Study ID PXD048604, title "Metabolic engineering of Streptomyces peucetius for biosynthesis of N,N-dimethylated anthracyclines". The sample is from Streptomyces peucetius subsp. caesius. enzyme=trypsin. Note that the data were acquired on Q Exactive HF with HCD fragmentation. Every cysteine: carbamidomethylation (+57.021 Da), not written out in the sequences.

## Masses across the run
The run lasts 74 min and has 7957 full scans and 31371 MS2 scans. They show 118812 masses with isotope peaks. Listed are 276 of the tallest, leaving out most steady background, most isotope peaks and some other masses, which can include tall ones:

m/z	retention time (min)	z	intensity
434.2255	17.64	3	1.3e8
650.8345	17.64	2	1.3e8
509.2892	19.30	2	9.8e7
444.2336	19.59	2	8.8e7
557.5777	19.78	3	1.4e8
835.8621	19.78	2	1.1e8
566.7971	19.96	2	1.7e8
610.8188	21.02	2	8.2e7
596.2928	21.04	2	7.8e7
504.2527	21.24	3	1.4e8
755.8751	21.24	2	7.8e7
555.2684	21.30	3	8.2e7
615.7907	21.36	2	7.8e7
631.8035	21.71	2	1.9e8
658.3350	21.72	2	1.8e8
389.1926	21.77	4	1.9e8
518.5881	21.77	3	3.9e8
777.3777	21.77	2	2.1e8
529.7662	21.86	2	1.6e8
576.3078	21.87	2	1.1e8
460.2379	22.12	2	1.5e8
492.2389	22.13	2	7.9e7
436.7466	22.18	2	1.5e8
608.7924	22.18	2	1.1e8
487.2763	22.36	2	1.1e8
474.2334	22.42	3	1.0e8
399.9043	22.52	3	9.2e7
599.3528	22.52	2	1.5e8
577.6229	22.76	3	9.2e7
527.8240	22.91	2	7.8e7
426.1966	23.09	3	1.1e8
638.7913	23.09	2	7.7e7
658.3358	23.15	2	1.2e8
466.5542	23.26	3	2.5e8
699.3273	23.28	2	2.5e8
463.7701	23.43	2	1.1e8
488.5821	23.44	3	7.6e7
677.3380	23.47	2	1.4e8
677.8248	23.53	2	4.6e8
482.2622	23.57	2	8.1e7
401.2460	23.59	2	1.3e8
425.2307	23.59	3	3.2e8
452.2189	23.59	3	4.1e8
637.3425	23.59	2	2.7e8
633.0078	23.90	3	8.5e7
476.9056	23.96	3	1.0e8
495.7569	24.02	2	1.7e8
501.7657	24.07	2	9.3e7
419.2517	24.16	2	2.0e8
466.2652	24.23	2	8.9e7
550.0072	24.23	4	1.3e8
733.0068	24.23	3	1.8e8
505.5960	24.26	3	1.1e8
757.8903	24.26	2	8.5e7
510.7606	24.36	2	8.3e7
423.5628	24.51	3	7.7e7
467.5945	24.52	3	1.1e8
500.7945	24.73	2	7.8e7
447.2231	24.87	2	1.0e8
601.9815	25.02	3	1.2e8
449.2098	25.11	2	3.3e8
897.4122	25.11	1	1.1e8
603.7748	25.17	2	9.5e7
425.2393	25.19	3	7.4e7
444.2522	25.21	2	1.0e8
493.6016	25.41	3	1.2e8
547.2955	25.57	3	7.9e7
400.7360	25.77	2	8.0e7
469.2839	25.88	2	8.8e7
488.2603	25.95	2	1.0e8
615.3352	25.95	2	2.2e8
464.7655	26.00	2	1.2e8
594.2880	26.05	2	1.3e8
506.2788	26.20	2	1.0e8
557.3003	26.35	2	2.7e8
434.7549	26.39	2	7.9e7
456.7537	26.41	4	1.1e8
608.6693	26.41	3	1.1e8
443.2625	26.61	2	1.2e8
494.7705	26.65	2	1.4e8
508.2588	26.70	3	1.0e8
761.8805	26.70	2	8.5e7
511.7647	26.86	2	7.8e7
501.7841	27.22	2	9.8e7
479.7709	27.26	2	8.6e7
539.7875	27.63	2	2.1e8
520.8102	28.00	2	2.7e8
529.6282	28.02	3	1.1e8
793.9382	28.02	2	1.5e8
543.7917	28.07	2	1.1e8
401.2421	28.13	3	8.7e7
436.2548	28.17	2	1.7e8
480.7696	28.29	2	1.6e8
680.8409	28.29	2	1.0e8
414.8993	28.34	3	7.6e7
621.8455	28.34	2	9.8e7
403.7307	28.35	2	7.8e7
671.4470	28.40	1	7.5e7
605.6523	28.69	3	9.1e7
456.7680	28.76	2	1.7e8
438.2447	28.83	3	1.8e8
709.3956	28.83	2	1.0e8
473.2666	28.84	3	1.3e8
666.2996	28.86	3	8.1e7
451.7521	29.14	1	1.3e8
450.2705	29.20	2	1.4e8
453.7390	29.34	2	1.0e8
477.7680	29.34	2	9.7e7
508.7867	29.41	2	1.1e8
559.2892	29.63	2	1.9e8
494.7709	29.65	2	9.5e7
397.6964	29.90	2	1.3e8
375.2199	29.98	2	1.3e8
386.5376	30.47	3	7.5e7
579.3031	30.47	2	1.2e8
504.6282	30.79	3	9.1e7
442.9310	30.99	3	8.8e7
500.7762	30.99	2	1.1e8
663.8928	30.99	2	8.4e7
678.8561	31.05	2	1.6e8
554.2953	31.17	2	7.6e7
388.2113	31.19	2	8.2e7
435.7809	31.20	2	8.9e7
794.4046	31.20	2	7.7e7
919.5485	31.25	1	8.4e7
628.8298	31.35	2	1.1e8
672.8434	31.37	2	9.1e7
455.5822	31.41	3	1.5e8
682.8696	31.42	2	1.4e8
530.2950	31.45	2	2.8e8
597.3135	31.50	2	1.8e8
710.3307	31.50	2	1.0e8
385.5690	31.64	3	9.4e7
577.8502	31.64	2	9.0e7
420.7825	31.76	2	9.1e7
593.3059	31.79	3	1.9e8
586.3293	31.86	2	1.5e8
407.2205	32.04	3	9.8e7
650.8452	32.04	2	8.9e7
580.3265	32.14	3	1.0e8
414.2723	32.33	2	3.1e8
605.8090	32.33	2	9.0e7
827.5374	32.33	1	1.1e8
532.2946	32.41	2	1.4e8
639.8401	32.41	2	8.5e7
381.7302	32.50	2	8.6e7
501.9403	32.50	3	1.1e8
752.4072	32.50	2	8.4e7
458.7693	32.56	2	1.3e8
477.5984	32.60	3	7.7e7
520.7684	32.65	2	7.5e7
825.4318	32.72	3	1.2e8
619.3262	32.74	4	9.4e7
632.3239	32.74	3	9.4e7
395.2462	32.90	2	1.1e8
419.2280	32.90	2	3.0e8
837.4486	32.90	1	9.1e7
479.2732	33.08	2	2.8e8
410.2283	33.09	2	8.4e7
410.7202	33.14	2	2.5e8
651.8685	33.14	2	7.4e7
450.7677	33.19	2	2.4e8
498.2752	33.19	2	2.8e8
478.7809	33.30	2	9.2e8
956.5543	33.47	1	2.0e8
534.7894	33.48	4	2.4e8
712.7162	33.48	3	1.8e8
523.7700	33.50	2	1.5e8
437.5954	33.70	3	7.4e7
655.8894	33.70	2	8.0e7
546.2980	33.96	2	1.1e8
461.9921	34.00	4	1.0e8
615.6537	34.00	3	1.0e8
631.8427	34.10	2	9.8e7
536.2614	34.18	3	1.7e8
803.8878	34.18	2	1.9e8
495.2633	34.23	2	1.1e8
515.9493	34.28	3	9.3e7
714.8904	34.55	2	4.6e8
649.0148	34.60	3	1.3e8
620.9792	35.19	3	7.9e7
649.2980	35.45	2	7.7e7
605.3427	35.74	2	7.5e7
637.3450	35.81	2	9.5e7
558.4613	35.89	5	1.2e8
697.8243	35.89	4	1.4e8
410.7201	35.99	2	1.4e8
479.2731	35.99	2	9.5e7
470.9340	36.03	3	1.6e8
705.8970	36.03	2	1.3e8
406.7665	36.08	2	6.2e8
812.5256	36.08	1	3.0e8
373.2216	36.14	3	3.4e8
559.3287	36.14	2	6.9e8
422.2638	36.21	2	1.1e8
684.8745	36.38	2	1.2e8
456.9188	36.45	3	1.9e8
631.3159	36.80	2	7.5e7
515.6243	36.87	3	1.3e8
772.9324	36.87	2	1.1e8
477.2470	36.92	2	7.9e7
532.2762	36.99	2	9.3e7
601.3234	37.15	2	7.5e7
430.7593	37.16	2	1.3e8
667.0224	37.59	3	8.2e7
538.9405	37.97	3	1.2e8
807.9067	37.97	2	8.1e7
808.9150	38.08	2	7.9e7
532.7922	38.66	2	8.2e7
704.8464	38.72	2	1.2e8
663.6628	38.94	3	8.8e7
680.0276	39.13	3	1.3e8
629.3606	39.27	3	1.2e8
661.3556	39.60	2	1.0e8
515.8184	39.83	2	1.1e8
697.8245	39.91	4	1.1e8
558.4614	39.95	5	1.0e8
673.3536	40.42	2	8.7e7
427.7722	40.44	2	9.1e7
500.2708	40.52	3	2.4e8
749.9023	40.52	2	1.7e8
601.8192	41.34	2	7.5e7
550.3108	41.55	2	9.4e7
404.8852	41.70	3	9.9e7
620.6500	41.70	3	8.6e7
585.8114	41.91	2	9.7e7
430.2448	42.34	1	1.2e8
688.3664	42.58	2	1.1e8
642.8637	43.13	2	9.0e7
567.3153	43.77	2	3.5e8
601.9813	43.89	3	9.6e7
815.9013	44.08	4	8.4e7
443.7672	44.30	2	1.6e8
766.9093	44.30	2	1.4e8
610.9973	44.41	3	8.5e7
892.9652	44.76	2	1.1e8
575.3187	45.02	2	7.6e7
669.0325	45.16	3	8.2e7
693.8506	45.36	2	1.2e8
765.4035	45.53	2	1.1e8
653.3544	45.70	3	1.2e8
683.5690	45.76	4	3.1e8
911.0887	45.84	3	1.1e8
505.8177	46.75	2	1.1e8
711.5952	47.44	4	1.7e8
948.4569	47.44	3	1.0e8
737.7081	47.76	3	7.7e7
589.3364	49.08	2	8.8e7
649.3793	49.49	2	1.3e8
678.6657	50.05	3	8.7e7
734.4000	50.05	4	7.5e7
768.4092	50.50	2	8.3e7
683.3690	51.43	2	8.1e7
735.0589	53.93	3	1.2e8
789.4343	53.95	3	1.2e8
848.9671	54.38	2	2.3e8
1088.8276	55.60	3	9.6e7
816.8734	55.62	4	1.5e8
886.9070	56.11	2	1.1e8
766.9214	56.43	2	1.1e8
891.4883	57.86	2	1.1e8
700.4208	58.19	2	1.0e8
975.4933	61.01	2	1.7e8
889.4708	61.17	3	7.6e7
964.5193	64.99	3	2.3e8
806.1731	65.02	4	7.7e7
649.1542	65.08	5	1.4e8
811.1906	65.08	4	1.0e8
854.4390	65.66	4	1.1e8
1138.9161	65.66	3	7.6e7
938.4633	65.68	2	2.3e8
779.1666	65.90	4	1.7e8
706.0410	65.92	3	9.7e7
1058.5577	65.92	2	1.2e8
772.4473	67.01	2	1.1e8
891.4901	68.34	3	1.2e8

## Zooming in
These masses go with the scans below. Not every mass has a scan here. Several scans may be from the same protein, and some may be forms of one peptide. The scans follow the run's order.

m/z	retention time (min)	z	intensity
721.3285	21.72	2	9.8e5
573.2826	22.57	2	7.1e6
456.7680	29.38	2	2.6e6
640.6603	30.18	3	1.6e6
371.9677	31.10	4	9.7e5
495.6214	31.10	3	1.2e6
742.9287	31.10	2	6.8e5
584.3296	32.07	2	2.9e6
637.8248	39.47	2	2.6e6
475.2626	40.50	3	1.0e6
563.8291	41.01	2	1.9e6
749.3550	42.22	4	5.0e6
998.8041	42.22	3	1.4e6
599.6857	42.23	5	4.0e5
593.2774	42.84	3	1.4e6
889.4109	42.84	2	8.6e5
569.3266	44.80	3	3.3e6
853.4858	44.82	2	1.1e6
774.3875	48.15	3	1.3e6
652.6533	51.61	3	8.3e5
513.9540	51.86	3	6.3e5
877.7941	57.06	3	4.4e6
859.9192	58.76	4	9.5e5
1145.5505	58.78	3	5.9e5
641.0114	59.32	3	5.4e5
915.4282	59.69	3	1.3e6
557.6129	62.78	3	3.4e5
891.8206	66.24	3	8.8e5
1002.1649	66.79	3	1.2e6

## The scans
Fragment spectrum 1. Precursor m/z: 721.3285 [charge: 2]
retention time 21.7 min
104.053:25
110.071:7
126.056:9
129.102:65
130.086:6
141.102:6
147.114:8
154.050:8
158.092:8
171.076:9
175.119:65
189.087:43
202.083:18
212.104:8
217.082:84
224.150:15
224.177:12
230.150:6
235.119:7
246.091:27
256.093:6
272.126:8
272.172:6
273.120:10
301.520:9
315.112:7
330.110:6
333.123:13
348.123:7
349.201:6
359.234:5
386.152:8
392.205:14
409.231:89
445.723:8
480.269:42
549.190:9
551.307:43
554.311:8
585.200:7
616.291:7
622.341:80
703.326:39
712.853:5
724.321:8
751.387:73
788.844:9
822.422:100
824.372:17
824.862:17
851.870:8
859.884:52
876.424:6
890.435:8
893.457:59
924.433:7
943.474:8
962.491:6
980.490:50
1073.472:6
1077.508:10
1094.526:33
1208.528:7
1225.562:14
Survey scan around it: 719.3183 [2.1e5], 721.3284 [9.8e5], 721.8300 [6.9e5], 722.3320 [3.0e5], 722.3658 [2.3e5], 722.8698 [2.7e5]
Annotation: {"104.053": "M immonium", "110.071": "H immonium", "158.092": "y1-NH3+", "175.119": "y1+", "189.087": "a2+", "202.083": "int(NS)", "217.082": "b2+", "235.119": "int(PH)", "246.091": "int(MN)", "272.126": "int(AAE)", "273.120": "int(NSA)", "315.112": "int(MNS-H2O)", "330.110": "b3-H2O+", "333.123": "int(MNS)", "348.123": "b3+", "392.205": "y3-NH3+", "409.231": "y3+", "480.269": "y4+", "549.190": "b5+", "551.307": "y5+", "622.341": "y6+", "751.387": "y7+", "822.422": "y8+", "876.424": "y9-NH3+", "893.457": "y9+", "962.491": "y10-H2O+", "980.490": "y10+", "1077.508": "y11-NH3+", "1094.526": "y11+", "1225.562": "y12+"}
Match: SEMNSAAEAAAPHR (confidence 0.99)
Source protein: Leucine--tRNA ligase (leuS, A0ABY6I516)

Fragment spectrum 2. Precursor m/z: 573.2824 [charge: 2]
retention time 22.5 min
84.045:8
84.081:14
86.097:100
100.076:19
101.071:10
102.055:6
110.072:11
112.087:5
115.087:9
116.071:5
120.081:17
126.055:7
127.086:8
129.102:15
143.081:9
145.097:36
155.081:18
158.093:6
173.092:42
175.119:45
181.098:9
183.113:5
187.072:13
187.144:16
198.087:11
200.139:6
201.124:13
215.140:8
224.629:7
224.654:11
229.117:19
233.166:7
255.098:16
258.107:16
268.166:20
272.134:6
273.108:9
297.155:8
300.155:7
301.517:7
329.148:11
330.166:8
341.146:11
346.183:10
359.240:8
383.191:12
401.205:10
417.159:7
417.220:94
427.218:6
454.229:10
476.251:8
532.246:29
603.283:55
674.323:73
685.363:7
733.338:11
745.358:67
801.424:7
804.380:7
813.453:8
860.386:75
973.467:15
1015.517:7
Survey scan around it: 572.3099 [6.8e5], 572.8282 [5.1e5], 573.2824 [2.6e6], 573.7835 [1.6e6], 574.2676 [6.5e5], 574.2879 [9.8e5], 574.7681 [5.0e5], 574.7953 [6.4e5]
Annotation: {"86.097": "L/I immonium", "112.087": "R-NH3 immonium", "115.087": "int(AA-CO)", "143.081": "int(AA)", "145.097": "a2+", "155.081": "b2-H2O+", "158.093": "y1-NH3+", "173.092": "b2+", "175.119": "y1+", "187.072": "int(DA)", "187.144": "int(TL-CO)", "201.124": "int(LD-CO)", "215.140": "int(TL)", "229.117": "int(LD)", "258.107": "int(DAA)", "268.166": "b3-H2O+", "272.134": "y2-NH3+", "300.155": "int(LDA)", "329.148": "y7-NH3++", "330.166": "int(TLD)", "346.183": "y3+", "383.191": "b4-H2O+", "401.205": "b4+", "417.220": "y4+", "454.229": "b5-H2O+", "532.246": "y5+", "603.283": "y6+", "674.323": "y7+", "745.358": "y8+", "860.386": "y9+", "973.467": "y10+"}
Match: ATLDAAADAGNR (confidence 0.99)
Source protein: PIG-L family deacetylase (OGH68_34445, A0ABY6IGB4)

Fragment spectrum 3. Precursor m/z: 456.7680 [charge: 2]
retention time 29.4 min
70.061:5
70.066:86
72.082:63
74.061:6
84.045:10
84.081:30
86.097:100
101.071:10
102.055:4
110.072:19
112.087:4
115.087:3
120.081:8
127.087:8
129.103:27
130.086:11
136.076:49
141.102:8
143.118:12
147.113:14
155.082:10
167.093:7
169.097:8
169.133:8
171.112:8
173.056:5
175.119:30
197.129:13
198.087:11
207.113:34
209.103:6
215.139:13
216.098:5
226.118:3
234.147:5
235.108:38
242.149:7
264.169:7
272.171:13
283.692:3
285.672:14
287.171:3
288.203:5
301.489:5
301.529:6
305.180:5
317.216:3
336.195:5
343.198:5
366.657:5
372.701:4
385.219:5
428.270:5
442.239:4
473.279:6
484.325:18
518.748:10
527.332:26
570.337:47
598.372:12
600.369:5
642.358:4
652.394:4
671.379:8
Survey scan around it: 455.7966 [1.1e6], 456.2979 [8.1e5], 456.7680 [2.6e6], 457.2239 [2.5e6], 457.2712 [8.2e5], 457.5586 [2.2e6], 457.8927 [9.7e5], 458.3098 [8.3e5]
Annotation: {"70.066": "P immonium", "74.061": "T immonium", "84.045": "Q-NH3 immonium", "86.097": "L/I immonium", "101.071": "a2+", "112.087": "R-NH3 immonium", "175.119": "y1+", "242.149": "b3+", "285.672": "y5++", "288.203": "y2+", "336.195": "y6++", "343.198": "b4+", "473.279": "y4+", "570.337": "y5+", "671.379": "y6+"}
Match: AGITPGQLR (confidence 0.98)

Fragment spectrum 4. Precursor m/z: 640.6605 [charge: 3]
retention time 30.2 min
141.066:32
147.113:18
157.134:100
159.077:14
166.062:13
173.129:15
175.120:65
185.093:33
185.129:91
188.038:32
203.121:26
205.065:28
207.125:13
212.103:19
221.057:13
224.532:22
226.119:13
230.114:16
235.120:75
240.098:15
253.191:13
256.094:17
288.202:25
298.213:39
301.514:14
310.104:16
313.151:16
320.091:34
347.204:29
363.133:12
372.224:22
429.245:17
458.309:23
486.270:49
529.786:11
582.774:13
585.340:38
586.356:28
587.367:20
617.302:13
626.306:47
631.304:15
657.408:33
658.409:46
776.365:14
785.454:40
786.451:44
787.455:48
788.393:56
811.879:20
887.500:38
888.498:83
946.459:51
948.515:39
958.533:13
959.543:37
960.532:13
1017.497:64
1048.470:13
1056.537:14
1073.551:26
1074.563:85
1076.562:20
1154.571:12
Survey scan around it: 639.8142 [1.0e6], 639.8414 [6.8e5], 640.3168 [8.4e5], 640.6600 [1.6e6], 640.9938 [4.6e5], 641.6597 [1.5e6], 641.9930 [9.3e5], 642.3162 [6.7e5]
Annotation: {"157.134": "a2+", "175.120": "y1+", "185.129": "b2+", "212.103": "int(AGT-H2O)", "230.114": "int(AGT)", "298.213": "b3+", "347.204": "y3+", "617.302": "y13-H2O++", "626.306": "y13++", "776.365": "y17++", "788.393": "y8+", "811.879": "y18++", "946.459": "y10+", "1017.497": "y11+", "1154.571": "y12+"}
Match: ALLAGGADPHAGTPSAADTAR (confidence 0.99)
Another precursor seems to contribute: GM(ox)DATEAQAVLR (2+, m/z 639.31): b2+ 205.065, y2+ 288.202, b3+ 320.091, y4+ 458.309, y6+ 657.408, y7+ 786.451, y8+ 887.500, y9+ 958.533

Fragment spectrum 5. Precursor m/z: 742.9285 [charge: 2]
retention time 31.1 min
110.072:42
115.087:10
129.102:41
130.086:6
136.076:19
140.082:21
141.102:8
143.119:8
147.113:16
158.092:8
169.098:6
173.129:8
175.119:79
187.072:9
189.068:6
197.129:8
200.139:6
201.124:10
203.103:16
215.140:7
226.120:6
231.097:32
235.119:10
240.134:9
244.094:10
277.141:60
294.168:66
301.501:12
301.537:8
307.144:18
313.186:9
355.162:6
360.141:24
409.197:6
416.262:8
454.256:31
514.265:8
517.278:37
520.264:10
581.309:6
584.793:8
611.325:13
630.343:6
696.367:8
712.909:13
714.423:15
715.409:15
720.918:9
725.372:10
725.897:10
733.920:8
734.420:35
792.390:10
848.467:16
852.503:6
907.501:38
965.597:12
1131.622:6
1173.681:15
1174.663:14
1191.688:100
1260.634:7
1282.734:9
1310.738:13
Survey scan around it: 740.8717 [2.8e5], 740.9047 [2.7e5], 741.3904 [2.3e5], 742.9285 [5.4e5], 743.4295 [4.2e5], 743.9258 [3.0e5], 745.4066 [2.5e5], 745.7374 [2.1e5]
Annotation: {"110.072": "H immonium", "158.092": "y1-NH3+", "175.119": "y1+", "197.129": "int(IT-H2O)", "215.140": "int(IT)", "277.141": "b2-NH3+", "294.168": "b2+", "409.197": "y3-NH3+", "520.264": "b4+", "733.920": "precursor-H2O++", "734.420": "precursor-NH3++", "852.503": "y7+", "965.597": "y8+", "1173.681": "b10+", "1174.663": "y10-NH3+", "1191.688": "y10+", "1282.734": "a11+", "1310.738": "b11+"}
Match: HRPELVITLNHR (confidence 0.90)
Source protein: PIG-L family deacetylase (OGH68_34445, A0ABY6IGB4)

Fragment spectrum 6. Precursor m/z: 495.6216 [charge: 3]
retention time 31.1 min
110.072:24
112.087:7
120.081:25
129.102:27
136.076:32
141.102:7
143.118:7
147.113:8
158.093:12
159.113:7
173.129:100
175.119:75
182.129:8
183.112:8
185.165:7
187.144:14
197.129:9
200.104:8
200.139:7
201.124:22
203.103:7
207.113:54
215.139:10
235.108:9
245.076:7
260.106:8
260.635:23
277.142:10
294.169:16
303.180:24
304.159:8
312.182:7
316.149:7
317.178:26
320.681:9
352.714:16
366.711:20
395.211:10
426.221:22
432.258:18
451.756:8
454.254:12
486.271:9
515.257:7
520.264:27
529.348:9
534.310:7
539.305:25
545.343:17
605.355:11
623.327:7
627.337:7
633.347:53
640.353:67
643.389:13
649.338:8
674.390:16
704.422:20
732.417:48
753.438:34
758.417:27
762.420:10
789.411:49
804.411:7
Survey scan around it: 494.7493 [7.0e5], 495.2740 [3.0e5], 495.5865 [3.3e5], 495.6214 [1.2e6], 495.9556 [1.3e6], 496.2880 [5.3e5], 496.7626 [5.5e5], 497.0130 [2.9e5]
Same neutral mass as scan 5, in a different charge state and at about the same time. Recurring here: scan 5's b2+, b4+ and y1+.
Annotation: {"110.072": "H immonium", "112.087": "R-NH3 immonium", "158.093": "y1-NH3+", "175.119": "y1+", "187.144": "int(IT-CO)", "197.129": "int(IT-H2O)", "215.139": "int(IT)", "260.635": "b4++", "277.142": "b2-NH3+", "294.169": "b2+", "312.182": "y2+", "317.178": "b5++", "320.681": "y5++", "366.711": "b6++", "426.221": "y3+", "520.264": "b4+", "539.305": "y4+", "605.355": "a5+", "623.327": "y5-NH3+", "633.347": "b5+", "640.353": "y5+", "704.422": "a6+", "732.417": "b6+", "753.438": "y6+"}
Match: HRPELVITLNHR (confidence 0.99)
Source protein: PIG-L family deacetylase (OGH68_34445, A0ABY6IGB4)

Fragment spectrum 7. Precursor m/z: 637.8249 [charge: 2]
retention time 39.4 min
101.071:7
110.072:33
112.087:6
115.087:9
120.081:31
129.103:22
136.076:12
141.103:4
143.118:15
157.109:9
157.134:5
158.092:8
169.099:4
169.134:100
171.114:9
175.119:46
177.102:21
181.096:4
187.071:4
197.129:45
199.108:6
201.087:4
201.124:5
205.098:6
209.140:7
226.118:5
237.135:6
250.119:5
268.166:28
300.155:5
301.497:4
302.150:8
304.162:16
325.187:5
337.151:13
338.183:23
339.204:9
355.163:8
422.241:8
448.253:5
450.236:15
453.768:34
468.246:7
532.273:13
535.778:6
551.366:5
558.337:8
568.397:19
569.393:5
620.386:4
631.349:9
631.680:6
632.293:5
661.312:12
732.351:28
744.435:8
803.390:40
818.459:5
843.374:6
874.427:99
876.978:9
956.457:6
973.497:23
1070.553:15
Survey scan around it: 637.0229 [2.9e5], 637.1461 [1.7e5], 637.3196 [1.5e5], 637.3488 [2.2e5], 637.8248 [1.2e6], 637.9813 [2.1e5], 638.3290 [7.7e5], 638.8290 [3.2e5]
Annotation: {"112.087": "R-NH3 immonium", "120.081": "F immonium", "157.109": "y1-H2O+", "158.092": "y1-NH3+", "175.119": "y1+", "177.102": "a2+", "205.098": "b2+", "268.166": "int(PVA)", "300.155": "int(AEV)", "302.150": "b3+", "304.162": "y2+", "339.204": "int(PVAA)", "532.273": "y4+", "535.778": "y10++", "661.312": "y5+", "732.351": "y6+", "803.390": "y7+", "874.427": "y8+", "973.497": "y9+", "1070.553": "y10+"}
Match: GFPVAAAEVEER (confidence 0.99)
Source protein: Leucine--tRNA ligase (leuS, A0ABY6I516)

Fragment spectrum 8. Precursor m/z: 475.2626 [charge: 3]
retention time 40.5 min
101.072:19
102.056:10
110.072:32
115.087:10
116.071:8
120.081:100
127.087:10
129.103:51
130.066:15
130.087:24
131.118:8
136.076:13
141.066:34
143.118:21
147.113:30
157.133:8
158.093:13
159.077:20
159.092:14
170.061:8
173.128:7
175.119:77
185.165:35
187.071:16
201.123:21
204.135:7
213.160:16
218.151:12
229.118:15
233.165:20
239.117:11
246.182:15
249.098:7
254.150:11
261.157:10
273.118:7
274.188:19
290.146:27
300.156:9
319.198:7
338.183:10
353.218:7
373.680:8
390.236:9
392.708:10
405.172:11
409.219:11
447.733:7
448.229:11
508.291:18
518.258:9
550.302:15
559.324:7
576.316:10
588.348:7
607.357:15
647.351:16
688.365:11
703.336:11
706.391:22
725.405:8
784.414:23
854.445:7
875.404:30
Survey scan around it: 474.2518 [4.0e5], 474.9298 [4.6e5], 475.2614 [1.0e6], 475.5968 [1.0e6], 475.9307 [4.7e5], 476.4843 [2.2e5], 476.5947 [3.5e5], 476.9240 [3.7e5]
Annotation: {"101.072": "Q immonium", "110.072": "H immonium", "129.103": "y1-H2O+", "130.087": "y1-NH3+", "147.113": "y1+", "159.077": "a2+", "159.092": "W immonium", "187.071": "b2+", "201.123": "y2-NH3+", "218.151": "y2+", "300.156": "b3+", "319.198": "y3+", "390.236": "y4+", "392.708": "y7++", "447.733": "y8-H2O++", "448.229": "y8-NH3++", "576.316": "y5+", "647.351": "y6+", "784.414": "y7+"}
Match: ADLVIQHAWATAK (confidence 0.99)

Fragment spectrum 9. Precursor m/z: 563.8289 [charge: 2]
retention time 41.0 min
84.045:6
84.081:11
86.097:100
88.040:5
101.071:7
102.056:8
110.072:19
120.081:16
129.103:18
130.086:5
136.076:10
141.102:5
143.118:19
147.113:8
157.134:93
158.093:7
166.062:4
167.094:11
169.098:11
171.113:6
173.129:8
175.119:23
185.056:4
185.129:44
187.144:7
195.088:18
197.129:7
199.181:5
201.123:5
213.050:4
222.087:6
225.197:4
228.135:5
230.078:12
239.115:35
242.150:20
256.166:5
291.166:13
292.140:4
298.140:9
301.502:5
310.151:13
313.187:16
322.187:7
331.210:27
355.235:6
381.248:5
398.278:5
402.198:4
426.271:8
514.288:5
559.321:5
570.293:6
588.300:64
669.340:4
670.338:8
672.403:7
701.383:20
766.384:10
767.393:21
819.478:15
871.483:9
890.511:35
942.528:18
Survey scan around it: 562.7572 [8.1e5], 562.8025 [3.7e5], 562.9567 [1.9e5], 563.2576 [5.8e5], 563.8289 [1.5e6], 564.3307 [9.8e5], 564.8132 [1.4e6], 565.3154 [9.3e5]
Annotation: {"84.045": "E-H2O immonium", "84.081": "K-NH3 immonium", "86.097": "L/I immonium", "102.056": "E immonium", "129.103": "y1-H2O+", "130.086": "y1-NH3+", "141.102": "int(PA-CO)", "143.118": "int(GL-CO)", "147.113": "y1+", "157.134": "a2+", "169.098": "int(PA)", "171.113": "int(GL)", "185.129": "b2+", "242.150": "int(IAG)", "256.166": "b3+", "291.166": "y3+", "298.140": "int(PAE)", "313.187": "b4+", "355.235": "int(IAGL)", "381.248": "int(GLLP)", "398.278": "a5+", "402.198": "y4-H2O+", "426.271": "b5+", "570.293": "y6-H2O+", "588.300": "y6+", "701.383": "y7+", "871.483": "y9+", "942.528": "y10+"}
Match: AIAGLLPAESGK (confidence 0.99)

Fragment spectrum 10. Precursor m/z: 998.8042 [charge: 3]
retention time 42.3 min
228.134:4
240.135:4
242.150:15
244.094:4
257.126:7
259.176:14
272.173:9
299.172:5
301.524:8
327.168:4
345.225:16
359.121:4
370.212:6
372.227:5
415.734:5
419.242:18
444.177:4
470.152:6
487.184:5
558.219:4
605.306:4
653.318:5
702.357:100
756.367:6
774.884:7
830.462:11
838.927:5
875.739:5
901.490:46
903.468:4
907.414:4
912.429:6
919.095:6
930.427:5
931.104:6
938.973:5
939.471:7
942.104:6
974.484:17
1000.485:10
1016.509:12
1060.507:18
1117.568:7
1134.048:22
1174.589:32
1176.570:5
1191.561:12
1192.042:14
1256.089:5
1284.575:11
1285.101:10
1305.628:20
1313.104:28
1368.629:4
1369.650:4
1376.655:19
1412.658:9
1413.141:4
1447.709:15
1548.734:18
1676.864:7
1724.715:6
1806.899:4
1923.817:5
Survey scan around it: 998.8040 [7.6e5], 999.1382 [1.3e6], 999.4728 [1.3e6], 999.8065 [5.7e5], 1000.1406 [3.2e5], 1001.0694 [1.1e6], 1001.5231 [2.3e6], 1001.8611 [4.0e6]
Annotation: {"242.150": "b3+", "244.094": "int(GGE)", "257.126": "int(AQG)", "272.173": "y2+", "299.172": "int(VAQ)", "359.121": "int(GGED)", "370.212": "b4+", "372.227": "int(KTAA)", "415.734": "y7++", "419.242": "y3+", "605.306": "y5+", "653.318": "y12++", "702.357": "y6+", "774.884": "y15++", "830.462": "y7+", "838.927": "y16++", "901.490": "y8+", "930.427": "b20-H2O++", "938.973": "y18++", "939.471": "y18++ 13C", "942.104": "y28+++", "974.484": "y19++", "1016.509": "y9+", "1060.507": "y21++", "1117.568": "y10+", "1134.048": "y22++", "1174.589": "y11+", "1191.561": "y23++", "1256.089": "y24++", "1284.575": "y25++", "1305.628": "y12+", "1313.104": "y26++", "1368.629": "y27-NH3++", "1376.655": "y13+", "1412.658": "y28++", "1447.709": "y14+", "1548.734": "y15+", "1676.864": "y16+"}
Match: AVAQGGEDFGDAAEKTAAMGTDAKPGEFPR (confidence 0.99)

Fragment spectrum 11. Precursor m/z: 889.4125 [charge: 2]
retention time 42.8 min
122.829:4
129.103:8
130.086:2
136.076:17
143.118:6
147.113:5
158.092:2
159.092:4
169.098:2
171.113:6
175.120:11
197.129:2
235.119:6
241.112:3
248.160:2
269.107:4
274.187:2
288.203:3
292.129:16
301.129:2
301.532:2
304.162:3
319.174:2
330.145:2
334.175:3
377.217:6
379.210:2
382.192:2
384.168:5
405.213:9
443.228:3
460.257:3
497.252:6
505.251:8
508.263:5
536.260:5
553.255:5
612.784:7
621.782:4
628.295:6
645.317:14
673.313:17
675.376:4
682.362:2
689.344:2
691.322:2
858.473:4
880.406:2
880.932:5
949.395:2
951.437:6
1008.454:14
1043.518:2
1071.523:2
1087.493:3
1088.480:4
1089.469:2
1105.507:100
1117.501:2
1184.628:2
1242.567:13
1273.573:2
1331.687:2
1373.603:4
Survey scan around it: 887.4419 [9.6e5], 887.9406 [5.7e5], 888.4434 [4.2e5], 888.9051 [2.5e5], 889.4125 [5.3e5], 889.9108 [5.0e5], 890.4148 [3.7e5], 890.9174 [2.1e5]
Annotation: {"136.076": "Y immonium", "158.092": "y1-NH3+", "159.092": "W immonium", "175.120": "y1+", "235.119": "int(HP)", "241.112": "int(MH-CO)", "269.107": "int(MH)", "292.129": "b3+", "319.174": "y3+", "334.175": "int(GYL)", "377.217": "a4+", "382.192": "int(LMH)", "405.213": "b4+", "505.251": "y4+", "508.263": "a5+", "536.260": "b5+", "553.255": "y10++", "612.784": "y11-H2O++", "621.782": "y11++", "645.317": "a6+", "673.313": "b6+", "691.322": "y6+", "880.406": "precursor-H2O++", "951.437": "y8+", "1008.454": "y9+", "1087.493": "b10+", "1088.480": "y10-NH3+", "1105.507": "y10+", "1242.567": "y11+", "1273.573": "b12+", "1373.603": "y12+"}
Match: AGYLMHPGPYGEWGSR (confidence 0.99)
Source protein: L-glyceraldehyde 3-phosphate reductase (mgrA, A0ABY6IAX9)

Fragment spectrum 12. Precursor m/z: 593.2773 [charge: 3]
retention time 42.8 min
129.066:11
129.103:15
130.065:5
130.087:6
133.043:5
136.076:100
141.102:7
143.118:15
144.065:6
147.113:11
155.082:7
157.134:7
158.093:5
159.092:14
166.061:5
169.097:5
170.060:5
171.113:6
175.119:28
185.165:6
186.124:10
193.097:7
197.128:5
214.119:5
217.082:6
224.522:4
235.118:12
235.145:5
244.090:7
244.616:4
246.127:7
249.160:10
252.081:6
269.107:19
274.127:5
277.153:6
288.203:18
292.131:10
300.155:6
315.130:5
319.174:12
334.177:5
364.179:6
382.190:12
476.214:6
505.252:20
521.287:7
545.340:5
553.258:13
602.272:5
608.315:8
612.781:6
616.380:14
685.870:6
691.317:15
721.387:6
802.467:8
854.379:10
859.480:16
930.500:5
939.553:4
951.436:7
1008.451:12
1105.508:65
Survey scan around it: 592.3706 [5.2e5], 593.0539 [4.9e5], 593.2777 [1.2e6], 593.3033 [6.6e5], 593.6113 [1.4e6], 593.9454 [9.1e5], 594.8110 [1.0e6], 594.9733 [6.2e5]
Same neutral mass as scan 11, at another charge and at about the same time. Shared peaks include that scan's y1+, y3+, y4+, y6+, y8+, y9+, y10+ and y10++.
Annotation: {"129.066": "b2+", "136.076": "Y immonium", "155.082": "int(PG)", "158.093": "y1-NH3+", "159.092": "W immonium", "175.119": "y1+", "235.118": "int(HP)", "244.616": "y4-NH3++", "249.160": "int(YL-CO)", "269.107": "int(MH)", "277.153": "int(YL)", "292.131": "b3+", "319.174": "y3+", "334.177": "int(GYL)", "382.190": "int(LMH)", "476.214": "y8++", "505.252": "y4+", "553.258": "y10++", "612.781": "y11-H2O++", "691.317": "y6+", "854.379": "y7+", "951.436": "y8+", "1008.451": "y9+", "1105.508": "y10+"}
Match: AGYLMHPGPYGEWGSR (confidence 0.99)
Source protein: L-glyceraldehyde 3-phosphate reductase (mgrA, A0ABY6IAX9)

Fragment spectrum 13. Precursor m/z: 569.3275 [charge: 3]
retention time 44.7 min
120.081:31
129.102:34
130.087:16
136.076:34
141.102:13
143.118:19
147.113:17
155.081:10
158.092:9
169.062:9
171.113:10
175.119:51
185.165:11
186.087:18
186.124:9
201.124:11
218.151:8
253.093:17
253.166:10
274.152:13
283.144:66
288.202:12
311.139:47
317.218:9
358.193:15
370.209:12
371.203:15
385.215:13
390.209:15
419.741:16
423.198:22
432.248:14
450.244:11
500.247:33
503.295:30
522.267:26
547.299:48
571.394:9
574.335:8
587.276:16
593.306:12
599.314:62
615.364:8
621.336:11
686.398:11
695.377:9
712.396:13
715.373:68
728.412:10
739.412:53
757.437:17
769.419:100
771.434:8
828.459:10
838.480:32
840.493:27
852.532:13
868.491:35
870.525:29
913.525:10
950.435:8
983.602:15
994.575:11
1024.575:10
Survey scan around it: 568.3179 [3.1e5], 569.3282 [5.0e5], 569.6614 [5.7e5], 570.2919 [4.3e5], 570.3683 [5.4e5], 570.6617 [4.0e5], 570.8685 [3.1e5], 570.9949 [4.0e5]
Annotation: {"120.081": "b2-NH3++", "129.102": "y1-H2O+", "130.087": "y1-NH3+", "147.113": "y1+", "201.124": "y2-NH3+", "218.151": "y2+", "317.218": "y3+", "370.209": "y7++", "371.203": "b3+", "385.215": "b7++", "419.741": "y8++", "423.198": "int(GLHD)", "432.248": "y4+", "500.247": "b4+", "599.314": "b5+", "695.377": "b13++", "712.396": "b6+", "739.412": "y7+", "769.419": "b7+", "771.434": "b15-H2O++", "838.480": "y8+", "840.493": "a8+", "868.491": "b8+", "994.575": "y10+", "1024.575": "b10+"}
Match: RVDEVLGVVGLHDVAK (confidence 0.99)

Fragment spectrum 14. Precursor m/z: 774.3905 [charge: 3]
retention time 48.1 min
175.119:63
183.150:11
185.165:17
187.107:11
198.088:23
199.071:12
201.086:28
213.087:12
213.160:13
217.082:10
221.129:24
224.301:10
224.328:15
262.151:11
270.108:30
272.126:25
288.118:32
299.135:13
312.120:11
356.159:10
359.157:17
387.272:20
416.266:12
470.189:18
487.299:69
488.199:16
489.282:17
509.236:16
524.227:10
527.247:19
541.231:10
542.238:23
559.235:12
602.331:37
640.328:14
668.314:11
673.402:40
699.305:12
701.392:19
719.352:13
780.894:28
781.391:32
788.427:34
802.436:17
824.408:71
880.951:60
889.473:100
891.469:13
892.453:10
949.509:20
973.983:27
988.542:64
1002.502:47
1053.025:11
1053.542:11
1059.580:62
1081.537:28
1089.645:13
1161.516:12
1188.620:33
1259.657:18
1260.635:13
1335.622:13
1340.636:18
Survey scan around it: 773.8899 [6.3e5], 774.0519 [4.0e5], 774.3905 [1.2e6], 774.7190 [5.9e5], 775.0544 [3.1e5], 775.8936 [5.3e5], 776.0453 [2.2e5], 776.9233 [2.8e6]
Annotation: {"175.119": "y1+", "198.088": "b3-H2O+", "299.135": "b4-H2O+", "356.159": "b5-H2O+", "416.266": "y4+", "487.299": "y5+", "542.238": "b6-H2O+", "602.331": "y6+", "701.392": "y7+", "780.894": "y15++", "781.391": "y15++ 13C", "802.436": "y8+", "824.408": "y16++", "880.951": "y17++", "949.509": "y9+", "973.983": "y18++", "1002.502": "y19++", "1053.025": "y20++", "1081.537": "y21++"}
Match: GTGTGWISGPRGEDFTVDAVAAR via the M+1 peak (confidence 0.90)

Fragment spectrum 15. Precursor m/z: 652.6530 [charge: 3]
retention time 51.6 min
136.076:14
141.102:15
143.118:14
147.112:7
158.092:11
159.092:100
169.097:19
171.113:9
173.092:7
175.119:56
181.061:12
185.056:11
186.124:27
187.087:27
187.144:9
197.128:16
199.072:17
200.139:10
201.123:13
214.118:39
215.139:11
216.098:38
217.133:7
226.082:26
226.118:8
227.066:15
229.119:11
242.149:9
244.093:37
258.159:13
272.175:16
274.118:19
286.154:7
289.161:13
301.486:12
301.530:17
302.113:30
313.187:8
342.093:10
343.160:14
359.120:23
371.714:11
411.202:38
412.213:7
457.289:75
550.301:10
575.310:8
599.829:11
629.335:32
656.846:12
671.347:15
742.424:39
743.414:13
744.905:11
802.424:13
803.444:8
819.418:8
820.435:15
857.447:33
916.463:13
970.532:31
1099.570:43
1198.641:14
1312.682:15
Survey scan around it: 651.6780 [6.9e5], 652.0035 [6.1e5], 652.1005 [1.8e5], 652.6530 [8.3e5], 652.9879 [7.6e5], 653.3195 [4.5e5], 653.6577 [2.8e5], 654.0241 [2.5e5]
Annotation: {"143.118": "int(LG-CO)", "158.092": "y1-NH3+", "159.092": "W immonium", "171.113": "int(LG)", "175.119": "y1+", "186.124": "int(VN-CO)", "201.123": "int(VE-CO)", "214.118": "int(VN)", "216.098": "a2+", "226.082": "b2-H2O+", "227.066": "b2-NH3+", "229.119": "int(VE)", "244.093": "b2+", "258.159": "int(WV-CO)", "274.118": "int(DW-CO)", "286.154": "int(WV)", "302.113": "int(DW)", "313.187": "int(VNV)", "342.093": "b3-NH3+", "343.160": "int(NVE)", "359.120": "b3+", "371.714": "y7++", "457.289": "y4+", "599.829": "y11++", "629.335": "y6+", "656.846": "y12++", "742.424": "y7+", "857.447": "y8+", "970.532": "y9+", "1099.570": "y10+", "1198.641": "y11+", "1312.682": "y12+"}
Match: NEDWVNVELDLGDGPKR (confidence 0.99)
Source protein: Leucine--tRNA ligase (leuS, A0ABY6I516)

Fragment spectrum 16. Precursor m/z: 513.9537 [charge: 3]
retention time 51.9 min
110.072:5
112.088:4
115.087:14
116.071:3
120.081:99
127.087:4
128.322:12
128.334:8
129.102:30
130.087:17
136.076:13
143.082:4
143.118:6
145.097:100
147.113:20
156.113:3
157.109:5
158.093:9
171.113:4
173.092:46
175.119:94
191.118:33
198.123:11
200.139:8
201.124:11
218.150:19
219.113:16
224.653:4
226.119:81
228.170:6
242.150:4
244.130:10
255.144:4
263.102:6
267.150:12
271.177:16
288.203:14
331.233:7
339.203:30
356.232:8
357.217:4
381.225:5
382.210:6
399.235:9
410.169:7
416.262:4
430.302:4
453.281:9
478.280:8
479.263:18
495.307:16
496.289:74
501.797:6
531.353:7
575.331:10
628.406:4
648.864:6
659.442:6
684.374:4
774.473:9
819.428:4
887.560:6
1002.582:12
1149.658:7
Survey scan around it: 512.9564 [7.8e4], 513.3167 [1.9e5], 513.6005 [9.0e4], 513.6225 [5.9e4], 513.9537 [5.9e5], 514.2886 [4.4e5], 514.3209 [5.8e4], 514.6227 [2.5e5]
Annotation: {"115.087": "int(AA-CO)", "120.081": "F immonium", "129.102": "y1-H2O+", "130.087": "y1-NH3+", "143.082": "int(AA)", "145.097": "a2+", "147.113": "y1+", "173.092": "b2+", "191.118": "int(AF-CO)", "200.139": "y2-H2O+", "201.124": "y2-NH3+", "218.150": "y2+", "219.113": "int(AF)", "226.119": "b3-H2O+", "244.130": "b3+", "263.102": "int(FD)", "331.233": "y3+", "357.217": "int(LDK)", "410.169": "int(FFD)", "430.302": "y4+", "501.797": "y9++", "531.353": "y5+", "575.331": "y10++", "648.864": "y11++", "659.442": "y6+", "684.374": "y12++", "774.473": "y7+", "887.560": "y8+", "1002.582": "y9+", "1149.658": "y10+"}
Match: TAAFFDLDKTVIAK (confidence 0.99)
Source protein: HAD-IB family hydrolase (OGH68_20115, A0ABY6ICS9)

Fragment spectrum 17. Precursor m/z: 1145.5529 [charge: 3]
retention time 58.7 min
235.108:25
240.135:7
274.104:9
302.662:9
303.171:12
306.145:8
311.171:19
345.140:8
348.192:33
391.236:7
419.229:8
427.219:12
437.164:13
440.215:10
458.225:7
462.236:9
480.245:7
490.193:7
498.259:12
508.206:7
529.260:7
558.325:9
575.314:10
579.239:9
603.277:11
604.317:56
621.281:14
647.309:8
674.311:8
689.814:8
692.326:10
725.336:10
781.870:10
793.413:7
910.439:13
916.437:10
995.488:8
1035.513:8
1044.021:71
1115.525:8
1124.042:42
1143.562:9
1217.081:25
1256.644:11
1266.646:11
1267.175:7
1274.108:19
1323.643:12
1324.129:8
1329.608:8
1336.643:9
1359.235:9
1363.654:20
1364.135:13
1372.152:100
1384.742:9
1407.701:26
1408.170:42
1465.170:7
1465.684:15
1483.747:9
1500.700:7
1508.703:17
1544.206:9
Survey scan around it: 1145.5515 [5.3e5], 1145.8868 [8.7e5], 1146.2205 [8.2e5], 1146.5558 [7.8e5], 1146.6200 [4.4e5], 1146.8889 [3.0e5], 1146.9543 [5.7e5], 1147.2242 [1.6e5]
Annotation: {"235.108": "int(AY)", "274.104": "int(ASD)", "302.662": "y5++", "306.145": "int(AYA)", "311.171": "int(PVN)", "345.140": "int(ASDA)", "348.192": "b3+", "391.236": "a4+", "419.229": "b4+", "437.164": "int(YASD)", "603.277": "b6-H2O+", "604.317": "y5+", "621.281": "b6+", "674.311": "b7-H2O+", "689.814": "y12++", "692.326": "b7+", "725.336": "y13++", "781.870": "y14++", "910.439": "y17++", "995.488": "y19++", "1035.513": "y20-NH3++", "1044.021": "y20++", "1115.525": "y21-NH3++", "1124.042": "y21++", "1217.081": "y22++", "1274.108": "y23++", "1323.643": "y24++", "1363.654": "y25-NH3++", "1372.152": "y25++", "1407.701": "y26++", "1465.170": "y27++", "1508.703": "y28++", "1544.206": "y29++"}
Match: LAYASDAPVNWCPGLGTVLANEEVTSDGRSER (confidence 0.99)
Source protein: Leucine--tRNA ligase (leuS, A0ABY6I516)

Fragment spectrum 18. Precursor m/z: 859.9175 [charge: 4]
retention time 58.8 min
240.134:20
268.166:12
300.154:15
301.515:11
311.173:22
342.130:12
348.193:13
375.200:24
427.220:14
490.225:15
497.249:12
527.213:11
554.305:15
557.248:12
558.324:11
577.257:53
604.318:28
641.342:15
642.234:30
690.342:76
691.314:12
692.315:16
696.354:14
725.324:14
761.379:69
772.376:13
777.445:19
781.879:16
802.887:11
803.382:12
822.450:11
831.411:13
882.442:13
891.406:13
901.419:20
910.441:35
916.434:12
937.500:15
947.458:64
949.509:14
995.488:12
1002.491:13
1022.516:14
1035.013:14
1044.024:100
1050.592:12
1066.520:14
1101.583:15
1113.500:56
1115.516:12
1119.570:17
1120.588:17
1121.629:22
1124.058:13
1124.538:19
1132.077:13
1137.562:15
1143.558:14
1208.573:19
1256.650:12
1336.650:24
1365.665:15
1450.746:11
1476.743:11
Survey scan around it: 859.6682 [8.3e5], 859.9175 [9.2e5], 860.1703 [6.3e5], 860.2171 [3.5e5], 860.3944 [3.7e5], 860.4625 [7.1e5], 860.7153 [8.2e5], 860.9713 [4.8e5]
Annotation: {"268.166": "int(APV)", "311.173": "int(PVN)", "348.193": "b3+", "497.249": "int(PVNW)", "604.318": "y5+", "692.315": "b7+", "696.354": "y20+++", "725.324": "y13++", "781.879": "y14++", "831.411": "y15++", "910.441": "y17++", "995.488": "y19++", "1002.491": "b10+", "1035.013": "y20-H2O++", "1044.024": "y20++", "1115.516": "y21-NH3++", "1124.058": "y21++", "1208.573": "y22-NH3++"}
Match: LAYASDAPVNWCPGLGTVLANEEVTSDGRSER via the M+2 peak (confidence 0.90)
Source protein: Leucine--tRNA ligase (leuS, A0ABY6I516)

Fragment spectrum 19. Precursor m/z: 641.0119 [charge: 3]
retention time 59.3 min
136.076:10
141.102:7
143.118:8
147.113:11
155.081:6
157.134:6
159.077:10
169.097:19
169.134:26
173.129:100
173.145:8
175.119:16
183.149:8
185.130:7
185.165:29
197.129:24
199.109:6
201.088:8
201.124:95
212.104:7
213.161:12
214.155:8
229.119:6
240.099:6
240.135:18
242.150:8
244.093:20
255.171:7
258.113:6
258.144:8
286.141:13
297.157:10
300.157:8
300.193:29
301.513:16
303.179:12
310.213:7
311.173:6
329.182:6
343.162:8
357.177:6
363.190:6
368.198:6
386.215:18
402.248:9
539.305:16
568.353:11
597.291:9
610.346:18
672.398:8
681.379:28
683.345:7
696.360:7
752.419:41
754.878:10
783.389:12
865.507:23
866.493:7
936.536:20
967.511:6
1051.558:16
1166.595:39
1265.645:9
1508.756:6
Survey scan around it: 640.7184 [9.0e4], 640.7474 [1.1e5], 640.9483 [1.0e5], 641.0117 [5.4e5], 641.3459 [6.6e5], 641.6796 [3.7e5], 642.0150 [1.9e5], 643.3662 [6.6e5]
Annotation: {"157.134": "int(AL-CO)", "173.129": "a2+", "175.119": "y1+", "185.130": "int(AL)", "185.165": "int(VI-CO)", "201.124": "b2+", "213.161": "int(VI)", "244.093": "int(GDA)", "286.141": "int(IGD)", "297.157": "y6-NH3++", "300.157": "int(DAL)", "300.193": "b3+", "303.179": "y3+", "343.162": "int(GDAV)", "357.177": "int(IGDA)", "368.198": "y8-NH3++", "402.248": "y4+", "539.305": "y5+", "610.346": "y6+", "681.379": "y7+", "752.419": "y8+", "754.878": "y16++", "865.507": "y9+", "936.536": "y10+", "1051.558": "y11+", "1166.595": "y12+", "1265.645": "y13+", "1508.756": "y16+"}
Match: TVVIGDAVDDALAAAHVGAR (confidence 0.99)
Source protein: Haloacid dehalogenase-like hydrolase (OGH68_13625, A0ABY6I8W7)

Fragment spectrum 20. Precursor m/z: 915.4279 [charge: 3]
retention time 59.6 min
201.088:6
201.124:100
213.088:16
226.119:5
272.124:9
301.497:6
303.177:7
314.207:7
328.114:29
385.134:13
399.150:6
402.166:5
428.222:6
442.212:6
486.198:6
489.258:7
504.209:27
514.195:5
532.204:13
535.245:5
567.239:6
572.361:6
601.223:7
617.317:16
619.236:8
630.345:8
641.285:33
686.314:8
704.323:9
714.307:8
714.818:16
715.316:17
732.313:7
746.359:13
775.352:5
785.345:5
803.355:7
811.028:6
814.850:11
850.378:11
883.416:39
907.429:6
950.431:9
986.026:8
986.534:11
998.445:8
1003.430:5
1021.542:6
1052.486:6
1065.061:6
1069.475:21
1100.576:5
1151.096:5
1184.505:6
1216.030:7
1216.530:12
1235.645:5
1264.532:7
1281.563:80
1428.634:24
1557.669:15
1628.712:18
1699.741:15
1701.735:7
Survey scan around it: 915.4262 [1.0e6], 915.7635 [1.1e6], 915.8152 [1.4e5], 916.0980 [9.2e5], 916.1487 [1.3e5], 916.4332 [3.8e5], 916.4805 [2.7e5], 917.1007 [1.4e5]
Annotation: {"201.088": "int(AE)", "201.124": "b2+", "213.088": "int(PD)", "272.124": "int(AAE)", "303.177": "y2+", "314.207": "b3+", "328.114": "int(PDD)", "385.134": "int(PDDG)", "399.150": "int(PDAD)", "442.212": "y6++", "489.258": "y3+", "532.204": "int(PDDGF)", "535.245": "y8++", "617.317": "y4+", "619.236": "int(PDDGFS)", "641.285": "y10++", "714.818": "y11++", "715.316": "y11++ 13C", "746.359": "y5+", "811.028": "y21+++", "814.850": "y13++", "850.378": "y14++", "883.416": "y6+", "950.431": "y16++", "998.445": "y7+", "1052.486": "y18++", "1069.475": "y8+", "1184.505": "y9+", "1216.030": "y21++", "1216.530": "y21++ 13C", "1264.532": "y10-NH3+", "1281.563": "y10+", "1428.634": "y11+", "1557.669": "y12+", "1628.712": "y13+", "1699.741": "y14+"}
Match: TVLPDDGFSLAAEFPDADHEQWQR (confidence 0.99)

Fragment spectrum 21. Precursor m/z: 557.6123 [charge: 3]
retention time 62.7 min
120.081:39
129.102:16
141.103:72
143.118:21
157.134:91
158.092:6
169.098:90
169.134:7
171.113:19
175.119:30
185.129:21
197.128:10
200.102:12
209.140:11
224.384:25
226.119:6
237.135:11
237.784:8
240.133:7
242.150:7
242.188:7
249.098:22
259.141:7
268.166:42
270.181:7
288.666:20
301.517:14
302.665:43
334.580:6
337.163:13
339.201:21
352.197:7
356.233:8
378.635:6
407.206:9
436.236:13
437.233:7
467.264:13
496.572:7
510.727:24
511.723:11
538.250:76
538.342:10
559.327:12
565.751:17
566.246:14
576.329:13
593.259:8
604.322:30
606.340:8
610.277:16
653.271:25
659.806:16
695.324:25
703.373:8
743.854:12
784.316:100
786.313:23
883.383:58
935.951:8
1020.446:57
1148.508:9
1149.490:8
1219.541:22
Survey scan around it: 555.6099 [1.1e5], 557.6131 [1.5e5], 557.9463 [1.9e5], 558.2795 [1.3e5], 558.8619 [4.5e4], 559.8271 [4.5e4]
Annotation: {"141.103": "int(PA-CO)", "143.118": "int(AV-CO)", "157.134": "a2+", "158.092": "y1-NH3+", "169.098": "int(PA)", "171.113": "int(AV)", "175.119": "y1+", "185.129": "b2+", "200.102": "int(AQ)", "209.140": "int(HV-CO)", "237.135": "int(HV)", "242.150": "int(AVA)", "259.141": "y2-NH3+", "268.166": "int(PAV)", "337.163": "int(AQH)", "339.201": "int(PAVA)", "407.206": "y3+", "467.264": "int(PAVAQ)", "510.727": "y8++", "538.250": "y4+", "565.751": "y9-H2O++", "566.246": "y9-NH3++", "604.322": "int(PAVAQH)", "610.277": "y10++", "653.271": "y5+", "659.806": "y11++", "695.324": "y12++", "743.854": "y13++", "784.316": "y6+", "883.383": "y7+", "1020.446": "y8+", "1148.508": "y9+", "1219.541": "y10+"}
Match: ALPAVAQHVMDMMTR (confidence 0.99)

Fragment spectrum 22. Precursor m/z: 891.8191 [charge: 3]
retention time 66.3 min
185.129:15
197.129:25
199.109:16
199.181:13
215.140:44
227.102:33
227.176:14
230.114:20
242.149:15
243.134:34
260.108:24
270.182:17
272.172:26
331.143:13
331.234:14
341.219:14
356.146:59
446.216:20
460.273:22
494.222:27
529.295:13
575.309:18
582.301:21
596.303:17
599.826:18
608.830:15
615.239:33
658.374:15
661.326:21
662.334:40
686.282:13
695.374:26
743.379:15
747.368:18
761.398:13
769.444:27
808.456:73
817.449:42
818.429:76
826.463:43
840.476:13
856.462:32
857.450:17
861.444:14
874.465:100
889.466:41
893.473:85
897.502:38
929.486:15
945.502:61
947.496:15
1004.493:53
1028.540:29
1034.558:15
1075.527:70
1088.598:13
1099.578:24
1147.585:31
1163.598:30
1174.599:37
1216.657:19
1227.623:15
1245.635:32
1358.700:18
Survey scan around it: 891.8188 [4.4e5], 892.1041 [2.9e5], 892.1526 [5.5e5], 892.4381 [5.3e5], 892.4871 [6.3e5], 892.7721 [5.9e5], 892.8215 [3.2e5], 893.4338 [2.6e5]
Annotation: {"215.140": "a2+", "242.149": "int(AVA)", "243.134": "b2+", "331.234": "y3+", "341.219": "int(QVL)", "460.273": "y4+", "575.309": "y5+", "599.826": "b11-H2O++", "608.830": "b11++", "658.374": "b12++", "662.334": "y6+", "743.379": "y7-H2O+", "761.398": "y7+", "818.429": "y8+", "826.463": "b16-H2O++", "840.476": "b8+", "889.466": "y9+", "1004.493": "y10+", "1075.527": "y11+", "1088.598": "b10+", "1163.598": "b23-NH3++", "1174.599": "y12+", "1216.657": "b11+", "1227.623": "y13-H2O+", "1245.635": "y13+", "1358.700": "y14+"}
Match: ELLGKEGLFTQVLAVADAGVSDEALK (confidence 0.99)

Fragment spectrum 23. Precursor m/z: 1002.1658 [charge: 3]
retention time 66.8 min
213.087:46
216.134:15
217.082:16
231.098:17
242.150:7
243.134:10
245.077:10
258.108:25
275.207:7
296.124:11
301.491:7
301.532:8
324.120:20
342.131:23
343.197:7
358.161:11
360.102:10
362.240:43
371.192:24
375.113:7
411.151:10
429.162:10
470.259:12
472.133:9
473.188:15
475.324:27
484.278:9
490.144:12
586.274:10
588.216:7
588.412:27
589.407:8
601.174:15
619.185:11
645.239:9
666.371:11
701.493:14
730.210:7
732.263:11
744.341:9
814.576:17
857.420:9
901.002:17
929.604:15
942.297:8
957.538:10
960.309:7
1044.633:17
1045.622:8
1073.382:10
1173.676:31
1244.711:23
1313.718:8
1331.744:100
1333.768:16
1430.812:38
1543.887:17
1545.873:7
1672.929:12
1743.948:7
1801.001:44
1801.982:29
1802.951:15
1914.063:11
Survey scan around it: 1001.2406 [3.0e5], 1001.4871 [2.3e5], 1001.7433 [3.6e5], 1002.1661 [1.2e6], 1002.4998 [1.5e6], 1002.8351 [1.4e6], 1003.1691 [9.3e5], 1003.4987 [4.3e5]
Annotation: {"213.087": "b2-H2O+", "216.134": "int(SK)", "217.082": "int(ES)", "231.098": "b2+", "242.150": "int(IGA)", "243.134": "int(EL)", "245.077": "int(DE)", "258.108": "int(GAE)", "275.207": "y2+", "342.131": "b3-H2O+", "358.161": "int(DEL)", "360.102": "int(DDE)", "362.240": "y3+", "371.192": "int(IGAE)", "375.113": "int(SGDD)", "429.162": "b4-H2O+", "473.188": "int(DDEL)", "475.324": "y4+", "588.412": "y5+", "666.371": "y12++", "701.493": "y6+", "814.576": "y7+", "901.002": "y17++", "929.604": "y8+", "957.538": "y18++", "960.309": "b9-H2O+", "1044.633": "y9+", "1073.382": "b10-H2O+", "1173.676": "y10+", "1244.711": "y11+", "1313.718": "y12-H2O+", "1331.744": "y12+", "1430.812": "y13+", "1543.887": "y14+", "1672.929": "y15+", "1801.001": "y17+", "1914.063": "y18+"}
Match: ETESGDDDELIGAELVSAEDDLLLISKK (confidence 0.95); ETEDGSDDELIGAELVSAEDDLLLISKK (confidence 0.05)
The fragments do not clearly separate these candidates.

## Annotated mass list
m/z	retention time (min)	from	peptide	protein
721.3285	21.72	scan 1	SEMNSAAEAAAPHR	leuS
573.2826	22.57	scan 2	ATLDAAADAGNR	PIG-L family deacetylase (A0ABY6IGB4)
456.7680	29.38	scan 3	AGITPGQLR	-
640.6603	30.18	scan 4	ALLAGGADPHAGTPSAADTAR	-
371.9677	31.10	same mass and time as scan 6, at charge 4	HRPELVITLNHR	PIG-L family deacetylase (A0ABY6IGB4)
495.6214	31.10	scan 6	HRPELVITLNHR	PIG-L family deacetylase (A0ABY6IGB4)
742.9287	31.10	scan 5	HRPELVITLNHR	PIG-L family deacetylase (A0ABY6IGB4)
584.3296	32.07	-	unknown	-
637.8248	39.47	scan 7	GFPVAAAEVEER	leuS
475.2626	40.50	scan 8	ADLVIQHAWATAK	-
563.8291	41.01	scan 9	AIAGLLPAESGK	-
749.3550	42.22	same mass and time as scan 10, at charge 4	AVAQGGEDFGDAAEKTAAMGTDAKPGEFPR	-
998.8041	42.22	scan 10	AVAQGGEDFGDAAEKTAAMGTDAKPGEFPR	-
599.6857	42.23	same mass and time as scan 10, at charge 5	AVAQGGEDFGDAAEKTAAMGTDAKPGEFPR	-
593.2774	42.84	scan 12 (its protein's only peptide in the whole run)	AGYLMHPGPYGEWGSR	mgrA (rests on one peptide)
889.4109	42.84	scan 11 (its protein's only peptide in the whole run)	AGYLMHPGPYGEWGSR	mgrA (rests on one peptide)
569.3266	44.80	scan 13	RVDEVLGVVGLHDVAK	-
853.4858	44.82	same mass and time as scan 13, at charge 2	RVDEVLGVVGLHDVAK	-
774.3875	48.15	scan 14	GTGTGWISGPRGEDFTVDAVAAR via the M+1 peak	-
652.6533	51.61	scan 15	NEDWVNVELDLGDGPKR	leuS
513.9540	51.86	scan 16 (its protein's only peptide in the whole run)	TAAFFDLDKTVIAK	HAD-IB family hydrolase (A0ABY6ICS9) (rests on one peptide)
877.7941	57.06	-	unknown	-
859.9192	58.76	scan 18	LAYASDAPVNWCPGLGTVLANEEVTSDGRSER via the M+2 peak	leuS
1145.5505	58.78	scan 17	LAYASDAPVNWCPGLGTVLANEEVTSDGRSER	leuS
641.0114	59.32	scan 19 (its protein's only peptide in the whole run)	TVVIGDAVDDALAAAHVGAR	Haloacid dehalogenase-like hydrolase (A0ABY6I8W7) (rests on one peptide)
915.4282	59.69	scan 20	TVLPDDGFSLAAEFPDADHEQWQR	-
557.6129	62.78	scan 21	ALPAVAQHVMDMMTR	-
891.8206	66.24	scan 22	ELLGKEGLFTQVLAVADAGVSDEALK	-
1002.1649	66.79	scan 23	ETESGDDDELIGAELVSAEDDLLLISKK	-

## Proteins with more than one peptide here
- Scans 1, 7, 15, 17 and 18: 4 peptides of Leucine--tRNA ligase (leuS, A0ABY6I516). These scans cover residues 2-15, 220-251, 571-587 and 693-704 of its 950 residues.
- Scans 2, 5 and 6: 2 peptides of PIG-L family deacetylase (OGH68_34445, A0ABY6IGB4). These scans cover residues 114-125 and 144-155 of its 248 residues.